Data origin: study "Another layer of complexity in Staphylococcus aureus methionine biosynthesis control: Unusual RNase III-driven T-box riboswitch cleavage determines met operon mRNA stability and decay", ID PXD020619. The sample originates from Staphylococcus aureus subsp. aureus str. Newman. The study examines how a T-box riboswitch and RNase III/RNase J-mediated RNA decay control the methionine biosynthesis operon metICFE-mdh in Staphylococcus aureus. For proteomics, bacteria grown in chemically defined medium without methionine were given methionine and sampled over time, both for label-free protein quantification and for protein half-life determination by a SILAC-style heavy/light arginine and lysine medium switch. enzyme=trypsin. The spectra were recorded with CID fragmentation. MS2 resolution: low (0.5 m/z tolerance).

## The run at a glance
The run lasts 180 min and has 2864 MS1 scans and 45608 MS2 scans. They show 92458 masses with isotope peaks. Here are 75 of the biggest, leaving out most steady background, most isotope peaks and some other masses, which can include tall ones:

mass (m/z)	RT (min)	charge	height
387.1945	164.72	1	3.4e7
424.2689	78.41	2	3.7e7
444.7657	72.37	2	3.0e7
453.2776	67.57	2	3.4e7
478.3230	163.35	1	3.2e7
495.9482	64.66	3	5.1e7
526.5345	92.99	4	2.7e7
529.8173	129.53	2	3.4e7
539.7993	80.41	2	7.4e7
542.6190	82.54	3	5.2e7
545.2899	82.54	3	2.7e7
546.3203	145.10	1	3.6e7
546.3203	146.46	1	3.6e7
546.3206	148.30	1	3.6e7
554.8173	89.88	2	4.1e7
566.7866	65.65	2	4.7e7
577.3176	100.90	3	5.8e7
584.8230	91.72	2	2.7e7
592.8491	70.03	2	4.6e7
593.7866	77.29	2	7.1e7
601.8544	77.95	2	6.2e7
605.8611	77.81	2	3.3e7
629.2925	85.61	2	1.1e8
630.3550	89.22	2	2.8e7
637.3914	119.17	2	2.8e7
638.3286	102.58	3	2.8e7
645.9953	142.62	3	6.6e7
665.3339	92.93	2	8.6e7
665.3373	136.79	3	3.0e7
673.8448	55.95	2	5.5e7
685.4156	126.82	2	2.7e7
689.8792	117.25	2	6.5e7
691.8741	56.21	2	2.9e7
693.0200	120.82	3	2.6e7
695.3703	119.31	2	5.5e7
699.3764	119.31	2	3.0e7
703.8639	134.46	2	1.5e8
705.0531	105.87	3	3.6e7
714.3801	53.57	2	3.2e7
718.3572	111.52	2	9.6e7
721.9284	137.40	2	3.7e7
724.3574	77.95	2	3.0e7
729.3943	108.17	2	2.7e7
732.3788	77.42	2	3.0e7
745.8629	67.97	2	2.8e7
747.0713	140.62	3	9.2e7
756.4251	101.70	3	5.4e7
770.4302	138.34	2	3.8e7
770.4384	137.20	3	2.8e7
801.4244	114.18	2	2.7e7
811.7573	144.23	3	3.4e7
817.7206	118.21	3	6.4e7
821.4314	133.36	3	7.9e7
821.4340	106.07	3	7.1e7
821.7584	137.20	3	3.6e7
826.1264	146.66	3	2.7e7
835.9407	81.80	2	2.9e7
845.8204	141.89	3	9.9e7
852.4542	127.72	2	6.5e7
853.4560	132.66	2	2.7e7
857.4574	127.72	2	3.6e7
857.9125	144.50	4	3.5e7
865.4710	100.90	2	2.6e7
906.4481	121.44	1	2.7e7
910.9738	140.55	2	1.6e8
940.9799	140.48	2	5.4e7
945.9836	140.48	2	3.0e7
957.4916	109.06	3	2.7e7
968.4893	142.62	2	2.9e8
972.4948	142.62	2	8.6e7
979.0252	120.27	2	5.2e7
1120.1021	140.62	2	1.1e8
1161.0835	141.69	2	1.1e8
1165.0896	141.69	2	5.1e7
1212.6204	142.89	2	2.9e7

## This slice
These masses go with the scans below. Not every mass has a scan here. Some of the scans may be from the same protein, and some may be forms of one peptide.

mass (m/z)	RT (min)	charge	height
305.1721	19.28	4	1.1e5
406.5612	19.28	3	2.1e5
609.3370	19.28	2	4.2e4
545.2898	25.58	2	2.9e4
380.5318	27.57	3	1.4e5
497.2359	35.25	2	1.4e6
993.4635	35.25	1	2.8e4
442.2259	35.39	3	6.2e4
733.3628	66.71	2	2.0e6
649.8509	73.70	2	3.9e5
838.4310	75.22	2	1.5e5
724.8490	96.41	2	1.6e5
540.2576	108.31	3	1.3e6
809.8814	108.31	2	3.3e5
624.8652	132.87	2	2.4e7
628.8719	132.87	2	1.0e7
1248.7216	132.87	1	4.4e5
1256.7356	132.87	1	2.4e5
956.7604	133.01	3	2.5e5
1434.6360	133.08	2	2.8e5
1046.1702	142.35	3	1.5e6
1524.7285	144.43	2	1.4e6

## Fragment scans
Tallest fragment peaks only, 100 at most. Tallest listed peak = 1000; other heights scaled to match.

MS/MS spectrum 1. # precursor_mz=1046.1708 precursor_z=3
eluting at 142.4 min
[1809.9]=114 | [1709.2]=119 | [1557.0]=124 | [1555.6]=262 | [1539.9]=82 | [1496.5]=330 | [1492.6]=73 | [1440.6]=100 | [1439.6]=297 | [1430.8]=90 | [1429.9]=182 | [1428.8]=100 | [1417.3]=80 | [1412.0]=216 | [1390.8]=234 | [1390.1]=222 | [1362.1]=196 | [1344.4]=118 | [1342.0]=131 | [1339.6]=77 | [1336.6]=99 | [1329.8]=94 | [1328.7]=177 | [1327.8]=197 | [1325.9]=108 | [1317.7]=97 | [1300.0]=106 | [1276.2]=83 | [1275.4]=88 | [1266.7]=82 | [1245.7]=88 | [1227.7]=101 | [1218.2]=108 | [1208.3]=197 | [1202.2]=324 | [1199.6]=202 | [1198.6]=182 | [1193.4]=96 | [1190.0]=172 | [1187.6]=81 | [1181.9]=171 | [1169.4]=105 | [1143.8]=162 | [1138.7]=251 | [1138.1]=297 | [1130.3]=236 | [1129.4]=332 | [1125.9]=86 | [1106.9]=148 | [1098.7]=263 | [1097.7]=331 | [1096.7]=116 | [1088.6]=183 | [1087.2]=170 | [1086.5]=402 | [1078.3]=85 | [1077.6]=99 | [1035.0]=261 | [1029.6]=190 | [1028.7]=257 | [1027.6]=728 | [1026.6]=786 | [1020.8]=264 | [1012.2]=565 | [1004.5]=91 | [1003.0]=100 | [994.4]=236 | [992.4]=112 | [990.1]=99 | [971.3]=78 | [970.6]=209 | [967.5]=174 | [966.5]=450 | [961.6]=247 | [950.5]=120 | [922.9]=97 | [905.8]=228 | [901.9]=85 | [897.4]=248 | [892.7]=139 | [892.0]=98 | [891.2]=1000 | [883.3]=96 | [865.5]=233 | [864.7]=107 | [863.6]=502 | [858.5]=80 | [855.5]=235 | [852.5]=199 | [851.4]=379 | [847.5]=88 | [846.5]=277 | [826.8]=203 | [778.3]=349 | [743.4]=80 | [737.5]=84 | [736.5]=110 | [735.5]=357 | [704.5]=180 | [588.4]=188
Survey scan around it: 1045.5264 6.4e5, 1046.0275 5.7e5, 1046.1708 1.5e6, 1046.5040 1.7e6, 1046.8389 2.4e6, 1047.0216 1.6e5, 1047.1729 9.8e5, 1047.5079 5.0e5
Sequence: [Carbamidomethyl]-GKENAFFDPNTEMGLTETAYQFTAGVLK
Conf.: likely, 70%
Fragment ions:
1026.6: y9
863.6: y8
966.5: b8
851.4: b7
735.5: y7
1097.7: y10
1020.8: b18++
1098.7: y10 iso1
865.5: y16++
905.8: b16++
852.5: b7 iso1
1327.8: y12
588.4: y6
704.5: b12++ or b6
1328.7: y12 iso1
967.5: b8 iso1
1143.8: y21++
1809.9: b16
736.5: y7 iso1
1325.9: b23++
864.7: y8 iso1
1428.8: y13
1275.4: b22++

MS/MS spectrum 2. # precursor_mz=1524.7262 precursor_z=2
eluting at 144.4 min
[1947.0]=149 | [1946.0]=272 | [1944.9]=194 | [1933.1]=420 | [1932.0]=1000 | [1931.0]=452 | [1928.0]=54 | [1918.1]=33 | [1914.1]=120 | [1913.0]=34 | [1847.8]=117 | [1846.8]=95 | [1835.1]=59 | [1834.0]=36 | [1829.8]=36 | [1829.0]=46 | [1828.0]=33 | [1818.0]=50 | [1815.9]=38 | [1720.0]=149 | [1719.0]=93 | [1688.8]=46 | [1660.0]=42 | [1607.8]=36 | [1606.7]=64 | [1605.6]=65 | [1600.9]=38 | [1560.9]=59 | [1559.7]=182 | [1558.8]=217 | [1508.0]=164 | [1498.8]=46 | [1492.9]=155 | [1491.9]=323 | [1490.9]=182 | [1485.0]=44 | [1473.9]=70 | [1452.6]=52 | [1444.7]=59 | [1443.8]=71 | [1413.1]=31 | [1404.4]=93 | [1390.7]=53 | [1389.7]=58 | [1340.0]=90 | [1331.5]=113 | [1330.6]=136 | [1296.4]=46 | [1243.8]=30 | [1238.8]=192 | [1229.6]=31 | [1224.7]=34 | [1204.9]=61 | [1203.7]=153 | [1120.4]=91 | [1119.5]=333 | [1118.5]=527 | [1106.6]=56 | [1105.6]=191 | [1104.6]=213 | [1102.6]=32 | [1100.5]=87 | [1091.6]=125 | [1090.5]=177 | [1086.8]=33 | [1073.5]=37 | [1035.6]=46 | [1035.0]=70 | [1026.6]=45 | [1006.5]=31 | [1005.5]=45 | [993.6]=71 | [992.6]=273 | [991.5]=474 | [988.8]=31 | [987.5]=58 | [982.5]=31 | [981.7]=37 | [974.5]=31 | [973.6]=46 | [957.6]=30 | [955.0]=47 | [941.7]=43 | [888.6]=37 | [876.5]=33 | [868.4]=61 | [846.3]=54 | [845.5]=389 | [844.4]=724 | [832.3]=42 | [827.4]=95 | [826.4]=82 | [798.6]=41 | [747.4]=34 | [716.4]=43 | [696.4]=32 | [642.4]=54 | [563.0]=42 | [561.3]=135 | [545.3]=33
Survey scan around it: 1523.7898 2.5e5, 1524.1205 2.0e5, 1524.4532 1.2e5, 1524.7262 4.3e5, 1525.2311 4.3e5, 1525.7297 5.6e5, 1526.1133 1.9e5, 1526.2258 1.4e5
Sequence: IEESDMYLHPDLDTWVIFPWTAGQGK
Conf.: confident, 99%
Fragment ions:
844.4: y8
1118.5: b9
991.5: y9
1931.0: y17
845.5: y8 iso1
1119.5: b9 iso1
992.6: y9 iso1
1946.0: b16 iso1
1558.8: b13
1104.6: y10
1944.9: b16
1490.9: y13
1559.7: b13 iso1
1090.5: a9
1203.7: y11
1330.6: b11
561.3: y6
1914.1: y17-NH3
1331.5: b11 iso1
827.4: y8-NH3
1719.0: y15
1100.5: b9-H2O
826.4: y8-H2O
1443.8: b12
868.4: b7
1204.9: y11 iso1
1444.7: b12 iso1
1389.7: y12
1390.7: y12 iso1
973.6: y9-H2O
1815.9: y16-H2O
1834.0: y16
747.4: y7
1913.0: y17-H2O

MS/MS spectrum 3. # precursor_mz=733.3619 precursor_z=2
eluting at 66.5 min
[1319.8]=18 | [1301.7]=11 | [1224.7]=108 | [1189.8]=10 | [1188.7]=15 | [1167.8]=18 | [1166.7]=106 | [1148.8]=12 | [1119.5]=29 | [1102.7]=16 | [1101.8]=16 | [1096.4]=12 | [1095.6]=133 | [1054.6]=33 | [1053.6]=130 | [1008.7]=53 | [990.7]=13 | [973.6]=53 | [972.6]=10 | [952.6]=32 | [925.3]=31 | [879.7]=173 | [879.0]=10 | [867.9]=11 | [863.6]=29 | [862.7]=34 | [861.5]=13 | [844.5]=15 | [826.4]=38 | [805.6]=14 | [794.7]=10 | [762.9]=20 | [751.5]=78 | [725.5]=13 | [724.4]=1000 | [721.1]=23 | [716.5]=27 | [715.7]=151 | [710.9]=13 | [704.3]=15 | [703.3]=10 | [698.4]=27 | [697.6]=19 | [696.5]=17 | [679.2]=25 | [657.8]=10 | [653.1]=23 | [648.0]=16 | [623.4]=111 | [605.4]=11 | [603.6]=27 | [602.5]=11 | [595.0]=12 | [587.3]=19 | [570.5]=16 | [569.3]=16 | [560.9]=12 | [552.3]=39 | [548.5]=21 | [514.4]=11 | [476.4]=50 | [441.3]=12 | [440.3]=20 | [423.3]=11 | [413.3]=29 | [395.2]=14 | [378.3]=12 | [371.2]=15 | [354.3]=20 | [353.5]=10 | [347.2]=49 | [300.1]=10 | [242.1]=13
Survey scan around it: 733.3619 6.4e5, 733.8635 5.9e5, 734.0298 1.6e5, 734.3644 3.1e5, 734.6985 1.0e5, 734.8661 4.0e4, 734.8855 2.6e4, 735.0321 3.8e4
Sequence: QLESEQQFESLK
Conf.: confident, 99%
Fragment ions:
724.4: parent-H2O++
879.7: y7
715.7: b6
1095.6: y9
623.4: y5
1224.7: y10
751.5: y6
973.6: b8-NH3
1008.7: y8
476.4: y4
347.2: y3
826.4: b7-NH3
862.7: y7-NH3
1119.5: b9
716.5: b6 iso1
698.4: b6-NH3
548.5: y9++

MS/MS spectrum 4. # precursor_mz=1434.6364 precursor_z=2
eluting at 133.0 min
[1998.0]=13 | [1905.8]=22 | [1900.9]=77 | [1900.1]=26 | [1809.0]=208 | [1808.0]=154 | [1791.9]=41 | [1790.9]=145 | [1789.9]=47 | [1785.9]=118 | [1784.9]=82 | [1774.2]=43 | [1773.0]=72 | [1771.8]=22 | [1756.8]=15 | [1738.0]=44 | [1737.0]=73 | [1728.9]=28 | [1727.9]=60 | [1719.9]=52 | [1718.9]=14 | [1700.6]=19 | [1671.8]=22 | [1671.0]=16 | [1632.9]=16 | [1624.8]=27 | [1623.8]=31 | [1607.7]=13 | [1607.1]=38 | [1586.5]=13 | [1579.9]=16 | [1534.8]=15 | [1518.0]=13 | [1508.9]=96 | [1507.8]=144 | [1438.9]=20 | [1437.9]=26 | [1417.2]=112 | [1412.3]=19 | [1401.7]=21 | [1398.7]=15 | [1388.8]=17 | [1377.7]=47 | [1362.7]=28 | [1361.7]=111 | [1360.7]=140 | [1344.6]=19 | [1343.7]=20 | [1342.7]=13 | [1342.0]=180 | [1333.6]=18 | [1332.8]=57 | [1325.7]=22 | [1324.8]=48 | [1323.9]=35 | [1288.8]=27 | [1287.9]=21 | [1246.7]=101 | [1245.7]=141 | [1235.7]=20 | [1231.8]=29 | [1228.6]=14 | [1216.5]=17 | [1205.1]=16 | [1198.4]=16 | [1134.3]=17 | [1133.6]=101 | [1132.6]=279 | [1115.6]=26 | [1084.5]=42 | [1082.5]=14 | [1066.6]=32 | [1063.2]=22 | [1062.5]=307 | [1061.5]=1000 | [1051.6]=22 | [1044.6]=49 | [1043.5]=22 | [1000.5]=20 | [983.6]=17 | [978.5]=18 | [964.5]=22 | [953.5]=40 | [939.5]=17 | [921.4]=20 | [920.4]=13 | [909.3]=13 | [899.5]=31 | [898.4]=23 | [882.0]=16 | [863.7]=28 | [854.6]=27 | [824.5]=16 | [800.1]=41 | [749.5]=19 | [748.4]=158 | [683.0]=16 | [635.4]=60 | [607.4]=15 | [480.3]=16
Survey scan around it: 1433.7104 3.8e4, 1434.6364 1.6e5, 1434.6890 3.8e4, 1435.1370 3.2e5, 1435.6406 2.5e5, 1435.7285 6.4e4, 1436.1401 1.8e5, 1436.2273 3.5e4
Sequence: GEPTLELNDDGGYFDLAPTDLGENC[Carbamidomethyl]R
Conf.: confident, 99%
Fragment ions:
1061.5: y9
1062.5: y9 iso1
1132.6: y10
1809.0: b17 iso1
1342.0: y24++
748.4: y6
1808.0: b17
1790.9: b17-NH3
1507.8: y13
1245.7: y11
1360.7: y12
1246.7: y11 iso1
1133.6: y10 iso1
1508.9: y13 iso1
1784.9: y16
1737.0: b16
1727.9: y15
635.4: y5
1719.9: b16-NH3
1789.9: b17-H2O
1738.0: b16 iso1
1084.5: b10
1791.9: b17-NH3 iso1
1066.6: b10-H2O
1623.8: b15
863.7: y7
1728.9: y15 iso1
1624.8: b15 iso1
854.6: b8
1115.6: y10-NH3
964.5: y8
1043.5: y9-H2O
749.5: y6 iso1

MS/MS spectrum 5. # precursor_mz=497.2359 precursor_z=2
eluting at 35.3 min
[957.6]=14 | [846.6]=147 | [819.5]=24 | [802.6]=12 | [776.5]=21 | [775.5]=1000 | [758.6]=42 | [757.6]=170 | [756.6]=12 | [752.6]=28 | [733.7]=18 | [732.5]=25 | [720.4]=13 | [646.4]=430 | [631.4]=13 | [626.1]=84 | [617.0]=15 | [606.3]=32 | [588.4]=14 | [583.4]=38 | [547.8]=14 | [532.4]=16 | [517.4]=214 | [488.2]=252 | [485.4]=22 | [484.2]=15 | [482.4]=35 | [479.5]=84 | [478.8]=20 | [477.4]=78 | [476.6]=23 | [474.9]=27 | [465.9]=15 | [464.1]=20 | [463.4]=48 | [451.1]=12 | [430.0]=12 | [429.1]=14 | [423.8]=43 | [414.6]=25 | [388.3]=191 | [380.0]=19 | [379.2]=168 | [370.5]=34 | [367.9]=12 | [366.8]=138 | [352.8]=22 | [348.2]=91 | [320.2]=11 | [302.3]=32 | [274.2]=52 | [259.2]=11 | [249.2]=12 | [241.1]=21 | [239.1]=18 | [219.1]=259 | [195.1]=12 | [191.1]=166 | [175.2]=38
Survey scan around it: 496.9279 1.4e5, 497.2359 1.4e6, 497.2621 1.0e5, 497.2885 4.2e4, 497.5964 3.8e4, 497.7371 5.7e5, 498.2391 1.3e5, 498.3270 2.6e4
Sequence: FAEEENVR
Conf.: confident, 99%
Fragment ions:
775.5: y6
646.4: y5
219.1: b2
488.2: parent-H2O++
517.4: y4
388.3: y3
379.2: y6-H2O++
191.1: a2
846.6: y7
348.2: b3
274.2: y2
423.8: y7++
175.2: y1
606.3: b5
819.5: b7
776.5: y6 iso1

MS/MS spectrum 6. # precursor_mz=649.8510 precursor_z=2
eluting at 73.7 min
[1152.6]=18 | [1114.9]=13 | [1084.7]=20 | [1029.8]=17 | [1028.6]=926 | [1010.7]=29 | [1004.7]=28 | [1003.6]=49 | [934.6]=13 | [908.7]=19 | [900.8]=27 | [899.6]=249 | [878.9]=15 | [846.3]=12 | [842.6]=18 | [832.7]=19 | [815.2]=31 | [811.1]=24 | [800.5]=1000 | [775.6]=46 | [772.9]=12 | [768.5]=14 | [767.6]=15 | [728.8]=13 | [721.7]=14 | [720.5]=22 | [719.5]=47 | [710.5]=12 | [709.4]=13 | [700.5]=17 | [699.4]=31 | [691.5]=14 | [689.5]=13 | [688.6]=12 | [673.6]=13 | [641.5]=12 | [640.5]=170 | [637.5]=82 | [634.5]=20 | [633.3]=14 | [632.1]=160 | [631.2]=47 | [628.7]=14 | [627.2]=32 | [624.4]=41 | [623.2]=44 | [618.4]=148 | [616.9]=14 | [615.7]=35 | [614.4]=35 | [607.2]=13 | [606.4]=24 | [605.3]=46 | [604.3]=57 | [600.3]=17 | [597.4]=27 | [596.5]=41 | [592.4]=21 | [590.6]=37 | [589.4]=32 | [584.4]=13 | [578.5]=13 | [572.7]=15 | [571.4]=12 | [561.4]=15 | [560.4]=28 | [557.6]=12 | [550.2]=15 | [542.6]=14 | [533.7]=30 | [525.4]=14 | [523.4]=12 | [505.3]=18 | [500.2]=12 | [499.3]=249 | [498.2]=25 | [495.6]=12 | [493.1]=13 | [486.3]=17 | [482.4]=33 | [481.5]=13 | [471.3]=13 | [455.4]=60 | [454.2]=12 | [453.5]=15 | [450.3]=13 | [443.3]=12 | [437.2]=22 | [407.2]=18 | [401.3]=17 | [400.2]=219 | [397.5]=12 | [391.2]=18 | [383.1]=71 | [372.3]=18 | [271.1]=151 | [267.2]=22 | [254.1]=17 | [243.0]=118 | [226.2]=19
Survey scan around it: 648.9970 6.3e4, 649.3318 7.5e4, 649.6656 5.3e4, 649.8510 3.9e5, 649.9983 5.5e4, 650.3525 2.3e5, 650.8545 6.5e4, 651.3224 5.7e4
Sequence: [Carbamidomethyl]-NVEVPVSQLEK
Conf.: possible, 55%
Fragment ions:
800.5: y7
1028.6: y9
499.3: b4
899.6: y8
400.2: b3
640.5: parent-H2O++
271.1: b2
243.0: a2
383.1: b3-NH3
604.3: y5
482.4: b4-NH3
1010.7: y9-H2O
1029.8: y9 iso1
401.3: b3 iso1
500.2: b4 iso1

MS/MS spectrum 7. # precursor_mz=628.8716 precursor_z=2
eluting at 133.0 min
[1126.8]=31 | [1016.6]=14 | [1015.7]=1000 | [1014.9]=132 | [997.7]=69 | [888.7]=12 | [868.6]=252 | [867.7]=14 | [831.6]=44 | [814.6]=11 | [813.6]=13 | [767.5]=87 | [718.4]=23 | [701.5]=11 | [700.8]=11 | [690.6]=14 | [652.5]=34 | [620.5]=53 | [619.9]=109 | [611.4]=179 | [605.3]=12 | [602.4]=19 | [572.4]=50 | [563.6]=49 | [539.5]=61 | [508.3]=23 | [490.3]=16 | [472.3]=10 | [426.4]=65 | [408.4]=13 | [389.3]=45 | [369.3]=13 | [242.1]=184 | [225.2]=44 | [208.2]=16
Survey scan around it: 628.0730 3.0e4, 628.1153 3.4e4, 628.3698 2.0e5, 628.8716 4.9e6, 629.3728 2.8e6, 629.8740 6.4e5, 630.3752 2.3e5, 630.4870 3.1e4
Sequence: LQFTDILGTIK[Label:13C(6)15N(2)]
Conf.: confident, 99%
Fragment ions:
1015.7: y9
868.6: y8
242.1: b2
619.9: parent-H2O++
767.5: y7
997.7: y9-H2O
426.4: y4
539.5: y5
572.4: y10++
563.6: y10-H2O++
389.3: b3
831.6: b7
225.2: b2-NH3
652.5: y6
1126.8: y10-NH3
508.3: y9++
718.4: b6
490.3: b4
1016.6: y9 iso1
369.3: y3
605.3: b5
472.3: b4-H2O

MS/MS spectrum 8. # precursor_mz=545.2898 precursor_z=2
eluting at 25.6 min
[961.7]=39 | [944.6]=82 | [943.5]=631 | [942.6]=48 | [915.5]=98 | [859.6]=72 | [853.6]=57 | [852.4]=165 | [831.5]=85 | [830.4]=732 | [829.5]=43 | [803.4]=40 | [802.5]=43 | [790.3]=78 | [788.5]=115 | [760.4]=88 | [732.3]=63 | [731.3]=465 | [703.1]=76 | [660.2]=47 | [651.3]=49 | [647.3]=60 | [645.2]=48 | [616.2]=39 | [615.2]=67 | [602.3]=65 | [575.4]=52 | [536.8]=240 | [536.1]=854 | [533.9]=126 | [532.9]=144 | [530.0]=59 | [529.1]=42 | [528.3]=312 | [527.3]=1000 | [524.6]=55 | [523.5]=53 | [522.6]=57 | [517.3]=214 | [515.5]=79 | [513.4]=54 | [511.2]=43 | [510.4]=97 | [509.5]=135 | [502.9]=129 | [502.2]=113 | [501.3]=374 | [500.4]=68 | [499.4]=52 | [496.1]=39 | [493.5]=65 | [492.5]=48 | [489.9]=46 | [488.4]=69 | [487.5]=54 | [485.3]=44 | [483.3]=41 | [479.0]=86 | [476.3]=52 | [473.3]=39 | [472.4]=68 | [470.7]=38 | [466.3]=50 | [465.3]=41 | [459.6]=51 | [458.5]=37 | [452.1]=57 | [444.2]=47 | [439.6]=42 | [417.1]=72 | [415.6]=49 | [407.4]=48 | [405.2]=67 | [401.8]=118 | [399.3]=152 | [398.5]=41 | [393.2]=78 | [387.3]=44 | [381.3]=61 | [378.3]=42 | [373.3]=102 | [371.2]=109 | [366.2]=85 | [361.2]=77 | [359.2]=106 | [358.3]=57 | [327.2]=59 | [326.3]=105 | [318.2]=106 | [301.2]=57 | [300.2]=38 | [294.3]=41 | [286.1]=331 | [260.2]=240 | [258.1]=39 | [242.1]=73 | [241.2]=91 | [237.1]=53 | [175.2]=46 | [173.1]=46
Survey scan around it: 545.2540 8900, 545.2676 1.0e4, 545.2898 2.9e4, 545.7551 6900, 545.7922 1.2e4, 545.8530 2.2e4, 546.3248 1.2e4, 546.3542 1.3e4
Sequence: AMRENEVIK
Conf.: confident, 98%
Fragment ions:
536.1: parent-H2O++
830.4: b7
943.5: b8
731.3: b6 or y6
260.2: y2
359.2: b3 or y3
915.5: a8
366.2: y6++ or b6++
831.5: b7 iso1
944.6: b8 iso1
175.2: a2

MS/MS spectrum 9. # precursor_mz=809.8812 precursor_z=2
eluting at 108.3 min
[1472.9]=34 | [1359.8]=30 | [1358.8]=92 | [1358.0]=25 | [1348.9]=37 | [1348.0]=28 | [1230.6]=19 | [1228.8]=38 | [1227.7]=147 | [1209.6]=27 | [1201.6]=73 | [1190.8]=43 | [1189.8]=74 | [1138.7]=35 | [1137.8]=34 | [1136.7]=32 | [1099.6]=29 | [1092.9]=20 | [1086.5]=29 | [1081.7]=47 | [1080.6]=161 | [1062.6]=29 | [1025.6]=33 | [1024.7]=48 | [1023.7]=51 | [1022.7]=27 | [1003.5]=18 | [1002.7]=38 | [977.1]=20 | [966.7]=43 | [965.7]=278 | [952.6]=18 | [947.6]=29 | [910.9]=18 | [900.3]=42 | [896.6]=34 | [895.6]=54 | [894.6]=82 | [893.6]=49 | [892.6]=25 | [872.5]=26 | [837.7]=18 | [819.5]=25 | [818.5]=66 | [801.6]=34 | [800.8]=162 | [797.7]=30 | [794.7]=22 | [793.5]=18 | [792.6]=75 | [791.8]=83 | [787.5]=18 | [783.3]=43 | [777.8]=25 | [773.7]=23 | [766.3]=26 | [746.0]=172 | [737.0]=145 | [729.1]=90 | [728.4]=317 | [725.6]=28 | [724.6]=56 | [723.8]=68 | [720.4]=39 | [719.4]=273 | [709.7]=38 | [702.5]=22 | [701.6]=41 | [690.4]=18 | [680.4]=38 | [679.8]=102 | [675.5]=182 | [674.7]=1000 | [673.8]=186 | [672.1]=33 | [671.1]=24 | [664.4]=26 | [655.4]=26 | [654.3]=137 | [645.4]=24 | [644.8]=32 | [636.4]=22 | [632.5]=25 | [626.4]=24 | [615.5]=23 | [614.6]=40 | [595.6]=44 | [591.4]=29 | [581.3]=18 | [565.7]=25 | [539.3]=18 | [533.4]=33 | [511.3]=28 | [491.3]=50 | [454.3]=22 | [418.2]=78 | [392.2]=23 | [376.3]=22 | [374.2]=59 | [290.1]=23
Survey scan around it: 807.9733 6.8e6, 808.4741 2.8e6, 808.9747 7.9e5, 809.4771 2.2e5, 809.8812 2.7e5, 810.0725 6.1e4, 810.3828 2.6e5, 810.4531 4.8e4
Sequence: YPMFDFVSVDRDK
Conf.: confident, 99%
Fragment ions:
728.4: y12++
965.7: y8
719.4: y6
800.8: parent-H2O++
1080.6: y9
1227.7: y10
737.0: b12++
654.3: b5
679.8: y11++ or b11++
1358.8: y11
418.2: y3
1201.6: b10
818.5: y7
374.2: b3-H2O
1081.7: y9 iso1
966.7: y8 iso1
783.3: b6-H2O
720.4: y6 iso1
1228.8: y10 iso1
533.4: y4
1359.8: y11 iso1
947.6: y8-H2O
1086.5: b9
1062.6: y9-H2O
511.3: a4
1209.6: y10-H2O
872.5: a7
655.4: b5 iso1
819.5: y7 iso1
632.5: y5
392.2: b3
539.3: b4

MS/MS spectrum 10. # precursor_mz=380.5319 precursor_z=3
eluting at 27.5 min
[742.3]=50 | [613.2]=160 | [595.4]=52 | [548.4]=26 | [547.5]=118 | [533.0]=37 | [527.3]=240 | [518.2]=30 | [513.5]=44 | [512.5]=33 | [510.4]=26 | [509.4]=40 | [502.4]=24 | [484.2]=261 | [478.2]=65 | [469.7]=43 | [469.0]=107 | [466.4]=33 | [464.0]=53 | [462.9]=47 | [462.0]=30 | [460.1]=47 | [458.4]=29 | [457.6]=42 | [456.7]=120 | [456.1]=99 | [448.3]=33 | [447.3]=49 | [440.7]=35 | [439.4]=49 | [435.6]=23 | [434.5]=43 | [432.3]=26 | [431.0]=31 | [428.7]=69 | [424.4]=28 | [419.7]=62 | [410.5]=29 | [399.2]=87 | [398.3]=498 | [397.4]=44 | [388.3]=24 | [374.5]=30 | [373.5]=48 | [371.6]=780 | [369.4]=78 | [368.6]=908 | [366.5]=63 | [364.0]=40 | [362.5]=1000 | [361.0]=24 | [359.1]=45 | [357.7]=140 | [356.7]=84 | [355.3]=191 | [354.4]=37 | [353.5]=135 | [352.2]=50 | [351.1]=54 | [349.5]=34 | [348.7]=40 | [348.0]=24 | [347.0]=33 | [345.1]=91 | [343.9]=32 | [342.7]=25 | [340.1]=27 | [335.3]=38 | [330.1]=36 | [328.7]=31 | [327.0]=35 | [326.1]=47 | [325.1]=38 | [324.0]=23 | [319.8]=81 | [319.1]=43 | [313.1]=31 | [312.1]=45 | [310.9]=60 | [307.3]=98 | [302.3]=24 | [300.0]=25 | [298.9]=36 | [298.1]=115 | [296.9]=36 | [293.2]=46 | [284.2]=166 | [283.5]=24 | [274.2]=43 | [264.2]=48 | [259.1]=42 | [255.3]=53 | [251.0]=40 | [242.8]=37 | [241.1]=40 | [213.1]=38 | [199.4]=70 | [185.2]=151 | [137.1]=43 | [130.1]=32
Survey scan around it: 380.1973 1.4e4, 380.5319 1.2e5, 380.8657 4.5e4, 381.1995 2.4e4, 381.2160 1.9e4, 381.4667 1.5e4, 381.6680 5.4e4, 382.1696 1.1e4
Sequence: K[Label:13C(6)15N(2)]FAEEENVR[Label:13C(6)15N(4)]
Conf.: confident, 99%
Fragment ions:
362.5: b6-H2O++
371.6: b6++
398.3: y3
484.2: b4
527.3: y4
355.3: b3
284.2: y2 or b2
613.2: b5
185.2: y1
307.3: b5++
399.2: y3 iso1
319.8: y5-H2O++
742.3: b6

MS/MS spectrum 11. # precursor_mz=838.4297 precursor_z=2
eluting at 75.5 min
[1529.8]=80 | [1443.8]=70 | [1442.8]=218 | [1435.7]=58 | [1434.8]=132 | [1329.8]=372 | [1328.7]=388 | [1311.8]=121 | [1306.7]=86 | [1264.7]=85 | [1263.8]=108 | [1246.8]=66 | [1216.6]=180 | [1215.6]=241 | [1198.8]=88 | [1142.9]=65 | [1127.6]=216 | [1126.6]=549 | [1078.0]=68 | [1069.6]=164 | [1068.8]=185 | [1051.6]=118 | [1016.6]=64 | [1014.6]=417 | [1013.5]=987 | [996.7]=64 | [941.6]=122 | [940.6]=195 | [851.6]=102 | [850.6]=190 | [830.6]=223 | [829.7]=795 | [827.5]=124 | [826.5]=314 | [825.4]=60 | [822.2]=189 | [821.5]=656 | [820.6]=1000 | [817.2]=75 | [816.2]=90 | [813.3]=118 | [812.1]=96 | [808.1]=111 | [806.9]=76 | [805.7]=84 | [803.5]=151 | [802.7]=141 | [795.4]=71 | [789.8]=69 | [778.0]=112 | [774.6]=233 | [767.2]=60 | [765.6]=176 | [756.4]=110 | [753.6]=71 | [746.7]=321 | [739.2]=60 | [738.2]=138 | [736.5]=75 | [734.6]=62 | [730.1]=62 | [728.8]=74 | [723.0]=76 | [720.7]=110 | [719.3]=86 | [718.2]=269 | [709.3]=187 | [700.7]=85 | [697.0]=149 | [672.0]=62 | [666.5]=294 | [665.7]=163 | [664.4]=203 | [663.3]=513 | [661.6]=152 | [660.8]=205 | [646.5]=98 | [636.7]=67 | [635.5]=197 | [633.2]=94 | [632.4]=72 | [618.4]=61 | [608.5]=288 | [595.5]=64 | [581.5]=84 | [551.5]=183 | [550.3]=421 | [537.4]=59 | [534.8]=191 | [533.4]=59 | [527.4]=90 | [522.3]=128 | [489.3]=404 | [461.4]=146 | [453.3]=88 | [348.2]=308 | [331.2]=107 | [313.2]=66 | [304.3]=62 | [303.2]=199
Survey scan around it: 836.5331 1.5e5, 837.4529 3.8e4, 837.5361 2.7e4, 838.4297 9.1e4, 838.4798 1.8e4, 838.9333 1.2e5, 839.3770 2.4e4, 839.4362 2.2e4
Sequence: [Carbamidomethyl]-ALGNHIYNQFINSK
Conf.: possible, 60%
Lower-ranked matches: ALGNH[Carbamidomethyl]IYNQFINSK (unlikely, 10%)
These differ only in where the modification sits.
Fragment ions for the leading candidate:
1013.5: y8
829.7: parent-H2O++
1126.6: y9
663.3: b6
550.3: b5
1014.6: y8 iso1
1328.7: b11
1329.8: b11 iso1
826.5: b7
348.2: y3
608.5: b10++ or y5
1215.6: b10
774.6: y13++
1442.8: b12
1127.6: y9 iso1
664.4: b6 iso1
940.6: b8
534.8: b9++
850.6: y7
1216.6: b10 iso1
765.6: b13++ or y13-H2O++
461.4: y4
1434.8: y12
522.3: a5
827.5: b7 iso1
941.6: b8 iso1
1051.6: b9-NH3
1263.8: y10
331.2: y3-NH3
851.6: y7 iso1
1264.7: y10 iso1
1529.8: b13 or y13-H2O
736.5: y6
632.4: y10++
1443.8: b12 iso1
1246.8: y10-NH3
1435.7: y12 iso1

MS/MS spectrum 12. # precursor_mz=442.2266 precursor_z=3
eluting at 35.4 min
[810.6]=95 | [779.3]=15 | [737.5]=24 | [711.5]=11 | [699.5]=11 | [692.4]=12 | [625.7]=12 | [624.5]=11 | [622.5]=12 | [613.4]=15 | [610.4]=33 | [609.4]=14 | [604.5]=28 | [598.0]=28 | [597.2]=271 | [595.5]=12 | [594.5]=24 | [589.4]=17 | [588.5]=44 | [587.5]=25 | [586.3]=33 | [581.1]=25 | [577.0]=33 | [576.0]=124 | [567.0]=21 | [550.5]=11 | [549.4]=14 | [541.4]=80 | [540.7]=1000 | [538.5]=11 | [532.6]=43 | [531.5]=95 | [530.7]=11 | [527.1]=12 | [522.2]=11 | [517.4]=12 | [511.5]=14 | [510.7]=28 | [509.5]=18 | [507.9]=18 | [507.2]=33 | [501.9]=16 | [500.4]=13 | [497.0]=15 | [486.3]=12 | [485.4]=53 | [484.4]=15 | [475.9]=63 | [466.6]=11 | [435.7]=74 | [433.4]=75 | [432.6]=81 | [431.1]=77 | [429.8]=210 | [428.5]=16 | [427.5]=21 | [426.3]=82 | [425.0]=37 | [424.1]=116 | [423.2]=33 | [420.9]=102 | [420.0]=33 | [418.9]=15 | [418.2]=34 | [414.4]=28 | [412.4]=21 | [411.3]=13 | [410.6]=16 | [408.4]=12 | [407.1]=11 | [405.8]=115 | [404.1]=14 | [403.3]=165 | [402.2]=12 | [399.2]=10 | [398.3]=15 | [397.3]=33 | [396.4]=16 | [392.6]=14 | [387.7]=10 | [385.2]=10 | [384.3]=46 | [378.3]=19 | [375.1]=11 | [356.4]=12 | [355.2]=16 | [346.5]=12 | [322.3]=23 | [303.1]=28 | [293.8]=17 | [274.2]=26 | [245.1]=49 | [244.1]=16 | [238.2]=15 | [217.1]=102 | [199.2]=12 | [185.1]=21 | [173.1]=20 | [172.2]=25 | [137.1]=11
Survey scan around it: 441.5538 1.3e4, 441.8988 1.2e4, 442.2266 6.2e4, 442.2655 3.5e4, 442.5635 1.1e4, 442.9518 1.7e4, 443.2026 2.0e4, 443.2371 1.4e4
Sequence: MISEK[Label:13C(6)15N(2)]DESIEK[Label:13C(6)15N(2)]
Conf.: likely, 65%
Fragment ions:
540.7: y9++
597.2: b5 or y10++
424.1: y7-H2O++ or y7-NH3++
217.1: a2
432.6: y7++
245.1: b2
397.3: y3

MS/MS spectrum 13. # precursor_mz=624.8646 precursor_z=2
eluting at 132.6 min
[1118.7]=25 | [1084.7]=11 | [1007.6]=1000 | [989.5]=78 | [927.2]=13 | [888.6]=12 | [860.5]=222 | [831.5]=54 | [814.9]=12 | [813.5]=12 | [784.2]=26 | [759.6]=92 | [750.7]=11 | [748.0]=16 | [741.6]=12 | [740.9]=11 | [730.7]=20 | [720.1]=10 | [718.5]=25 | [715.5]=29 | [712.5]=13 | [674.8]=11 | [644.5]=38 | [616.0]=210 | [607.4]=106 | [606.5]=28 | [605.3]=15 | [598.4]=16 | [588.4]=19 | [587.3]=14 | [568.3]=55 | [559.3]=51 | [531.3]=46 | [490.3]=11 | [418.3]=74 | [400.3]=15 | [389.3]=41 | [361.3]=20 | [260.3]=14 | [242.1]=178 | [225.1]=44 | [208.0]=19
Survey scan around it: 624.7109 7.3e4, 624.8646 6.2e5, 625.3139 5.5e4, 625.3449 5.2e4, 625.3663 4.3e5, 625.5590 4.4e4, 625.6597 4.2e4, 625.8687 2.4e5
Against scan 7, this peptide measures about 8.01 Da lighter. Shared peaks include that scan's b2, b3, b5, b6 and b7. Moved by the same mass: scan 7's y4 to 418.3, y5 to 531.3, y6 to 644.5, y7 to 759.6, y8 to 860.5.
Sequence: LQFTDILGTIK
Conf.: confident, 99%
Fragment ions:
1007.6: y9
860.5: y8
616.0: parent-H2O++
242.1: b2
759.6: y7
989.5: b9
418.3: y4
568.3: y10++
831.5: b7
531.3: y5
225.1: b2-NH3
389.3: b3
644.5: y6
718.5: b6
1118.7: y10-NH3
605.3: b5
888.6: b8

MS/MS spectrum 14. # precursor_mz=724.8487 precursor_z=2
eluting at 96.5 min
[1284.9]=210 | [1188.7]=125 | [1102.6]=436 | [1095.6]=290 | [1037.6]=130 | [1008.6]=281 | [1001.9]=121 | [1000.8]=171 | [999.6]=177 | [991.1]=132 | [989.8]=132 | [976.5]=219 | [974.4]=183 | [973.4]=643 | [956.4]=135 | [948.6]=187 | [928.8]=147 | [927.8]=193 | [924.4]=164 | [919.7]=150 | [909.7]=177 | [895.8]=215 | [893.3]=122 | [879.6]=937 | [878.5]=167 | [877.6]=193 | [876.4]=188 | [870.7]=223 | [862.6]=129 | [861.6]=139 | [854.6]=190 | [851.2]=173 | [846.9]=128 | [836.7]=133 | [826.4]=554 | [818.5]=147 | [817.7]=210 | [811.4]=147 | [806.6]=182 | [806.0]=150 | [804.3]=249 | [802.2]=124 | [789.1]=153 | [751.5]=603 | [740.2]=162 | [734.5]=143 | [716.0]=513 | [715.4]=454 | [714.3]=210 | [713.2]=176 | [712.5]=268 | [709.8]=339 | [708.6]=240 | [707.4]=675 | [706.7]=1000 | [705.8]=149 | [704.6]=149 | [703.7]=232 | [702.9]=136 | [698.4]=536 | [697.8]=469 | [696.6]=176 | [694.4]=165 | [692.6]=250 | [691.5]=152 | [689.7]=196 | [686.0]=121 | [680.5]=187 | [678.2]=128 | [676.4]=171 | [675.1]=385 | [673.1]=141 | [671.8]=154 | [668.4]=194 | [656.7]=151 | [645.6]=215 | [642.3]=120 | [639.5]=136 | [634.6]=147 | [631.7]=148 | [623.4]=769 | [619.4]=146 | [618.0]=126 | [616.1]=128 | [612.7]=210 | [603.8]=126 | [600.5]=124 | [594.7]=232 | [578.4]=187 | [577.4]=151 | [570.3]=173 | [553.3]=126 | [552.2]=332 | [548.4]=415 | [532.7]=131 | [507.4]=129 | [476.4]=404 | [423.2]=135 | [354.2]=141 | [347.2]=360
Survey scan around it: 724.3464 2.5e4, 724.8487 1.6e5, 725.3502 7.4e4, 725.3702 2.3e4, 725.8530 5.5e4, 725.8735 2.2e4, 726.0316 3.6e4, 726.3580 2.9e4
Against scan 3, the neutral mass is about 17.03 Da lighter. Shared peaks include that scan's y3, y4, y5, y6, y7, y8, y9 and y9++. Shifted by that mass: scan 3's b6 to 698.4, b9 to 1102.6.
Sequence: [Gln->pyro-Glu]-QLESEQQFESLK
Conf.: confident, 99%
Fragment ions:
879.6: y7
623.4: y5
973.4: b8
751.5: y6
826.4: b7
698.4: b6
716.0: parent-H2O++
1102.6: b9
548.4: y9++
476.4: y4
347.2: y3
1095.6: y9
1008.6: y8
974.4: b8 iso1
570.3: b5
734.5: y6-NH3
354.2: b3
861.6: y7-H2O

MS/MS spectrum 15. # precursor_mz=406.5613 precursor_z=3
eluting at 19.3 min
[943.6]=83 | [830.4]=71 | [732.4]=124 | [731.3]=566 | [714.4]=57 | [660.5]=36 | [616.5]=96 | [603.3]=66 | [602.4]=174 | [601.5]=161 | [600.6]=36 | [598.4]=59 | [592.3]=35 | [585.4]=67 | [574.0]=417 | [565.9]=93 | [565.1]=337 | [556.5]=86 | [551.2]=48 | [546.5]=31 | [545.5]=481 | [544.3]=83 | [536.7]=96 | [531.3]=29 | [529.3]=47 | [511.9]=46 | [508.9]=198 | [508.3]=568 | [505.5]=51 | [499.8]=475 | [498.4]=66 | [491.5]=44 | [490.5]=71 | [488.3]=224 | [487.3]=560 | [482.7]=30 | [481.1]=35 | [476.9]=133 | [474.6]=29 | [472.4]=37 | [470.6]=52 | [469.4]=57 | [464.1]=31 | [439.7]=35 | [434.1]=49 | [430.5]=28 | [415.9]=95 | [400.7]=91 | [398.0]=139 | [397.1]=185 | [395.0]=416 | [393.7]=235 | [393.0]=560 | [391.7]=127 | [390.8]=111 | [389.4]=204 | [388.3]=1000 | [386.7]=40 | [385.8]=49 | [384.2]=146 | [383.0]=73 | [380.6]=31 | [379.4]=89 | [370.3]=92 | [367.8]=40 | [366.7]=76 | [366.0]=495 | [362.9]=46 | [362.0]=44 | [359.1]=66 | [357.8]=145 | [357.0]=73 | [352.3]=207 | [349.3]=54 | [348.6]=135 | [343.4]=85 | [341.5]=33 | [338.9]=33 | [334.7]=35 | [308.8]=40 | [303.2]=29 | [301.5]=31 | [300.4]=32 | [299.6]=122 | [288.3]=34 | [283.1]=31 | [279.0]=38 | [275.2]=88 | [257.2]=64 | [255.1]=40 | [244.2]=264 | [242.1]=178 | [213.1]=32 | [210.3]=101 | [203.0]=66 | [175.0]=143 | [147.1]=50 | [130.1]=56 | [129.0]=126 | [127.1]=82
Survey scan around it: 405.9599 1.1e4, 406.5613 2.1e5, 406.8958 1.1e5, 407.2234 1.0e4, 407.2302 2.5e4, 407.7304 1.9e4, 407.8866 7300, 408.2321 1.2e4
Compared with scan 8, the neutral mass is about 128.10 Da heavier. Shared peaks include scan 8's b7 and b8. Shifted by that mass: scan 8's y2 to 388.3 (y3 here).
Sequence: AMRENEVIKK
Conf.: confident, 99%
Fragment ions:
388.3: y3
508.3: y8++
731.3: b6
487.3: y4
366.0: y6++ or b6++
574.0: y9++
244.2: y4++ or y6+++
389.4: y3 iso1
602.4: b5
175.0: a2
732.4: b6 iso1
616.5: y5
415.9: b7++
370.3: y3-H2O
400.7: parent-H2O+++
275.2: y2
943.6: b8
830.4: b7
603.3: b5 iso1
359.1: b3
203.0: b2
257.2: y2-H2O
469.4: y4-H2O
147.1: y1
308.8: y5++

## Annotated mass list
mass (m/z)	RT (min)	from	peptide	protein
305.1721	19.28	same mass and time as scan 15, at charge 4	AMRENEVIKK	glnA
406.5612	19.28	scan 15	AMRENEVIKK	glnA
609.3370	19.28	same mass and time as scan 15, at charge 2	AMRENEVIKK	glnA
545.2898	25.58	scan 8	AMRENEVIK	glnA
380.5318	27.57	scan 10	K[Label:13C(6)15N(2)]FAEEENVR[Label:13C(6)15N(4)]	glnA
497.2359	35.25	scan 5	FAEEENVR	glnA
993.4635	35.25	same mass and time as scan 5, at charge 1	FAEEENVR	glnA
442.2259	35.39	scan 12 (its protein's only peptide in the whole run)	MISEK[Label:13C(6)15N(2)]DESIEK[Label:13C(6)15N(2)] (uncertain)	Uncharacterized protein (A0A0H3KA78), if the peptide is right (rests on one peptide)
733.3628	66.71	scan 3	QLESEQQFESLK	Thioredoxin homolog (A0A0H3K931)
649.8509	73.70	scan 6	[Carbamidomethyl]-NVEVPVSQLEK (uncertain)	glnA, if the peptide is right
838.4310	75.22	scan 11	[Carbamidomethyl]-ALGNHIYNQFINSK (uncertain)	glnA, if the peptide is right
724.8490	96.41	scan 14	[Gln->pyro-Glu]-QLESEQQFESLK	Thioredoxin homolog (A0A0H3K931)
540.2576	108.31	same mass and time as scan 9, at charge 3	YPMFDFVSVDRDK	Thioredoxin homolog (A0A0H3K931)
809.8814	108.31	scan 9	YPMFDFVSVDRDK	Thioredoxin homolog (A0A0H3K931)
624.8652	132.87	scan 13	LQFTDILGTIK	glnA
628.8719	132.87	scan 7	LQFTDILGTIK[Label:13C(6)15N(2)]	glnA
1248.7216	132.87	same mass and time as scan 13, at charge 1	LQFTDILGTIK	glnA
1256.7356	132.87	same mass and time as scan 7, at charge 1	LQFTDILGTIK[Label:13C(6)15N(2)]	glnA
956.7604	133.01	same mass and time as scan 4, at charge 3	GEPTLELNDDGGYFDLAPTDLGENC[Carbamidomethyl]R	glnA
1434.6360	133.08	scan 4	GEPTLELNDDGGYFDLAPTDLGENC[Carbamidomethyl]R	glnA
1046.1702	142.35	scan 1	[Carbamidomethyl]-GKENAFFDPNTEMGLTETAYQFTAGVLK (uncertain)	glnA, if the peptide is right
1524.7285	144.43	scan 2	IEESDMYLHPDLDTWVIFPWTAGQGK	glnA

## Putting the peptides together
- Scans 2, 4, 5, 7, 8, 10, 13 and 15: 7 peptides of Glutamine synthetase (glnA, P0A040). These scans cover residues 13-21, 25-35, 65-90, 146-171 and 400-409 of its 446 residues. Scans 1, 6 and 11 may belong here too.
- Scans 3, 9 and 14: 2 peptides of Thioredoxin homolog (NWMN_1637, A0A0H3K931). These scans cover residues 3-14 and 44-56 of its 103 residues.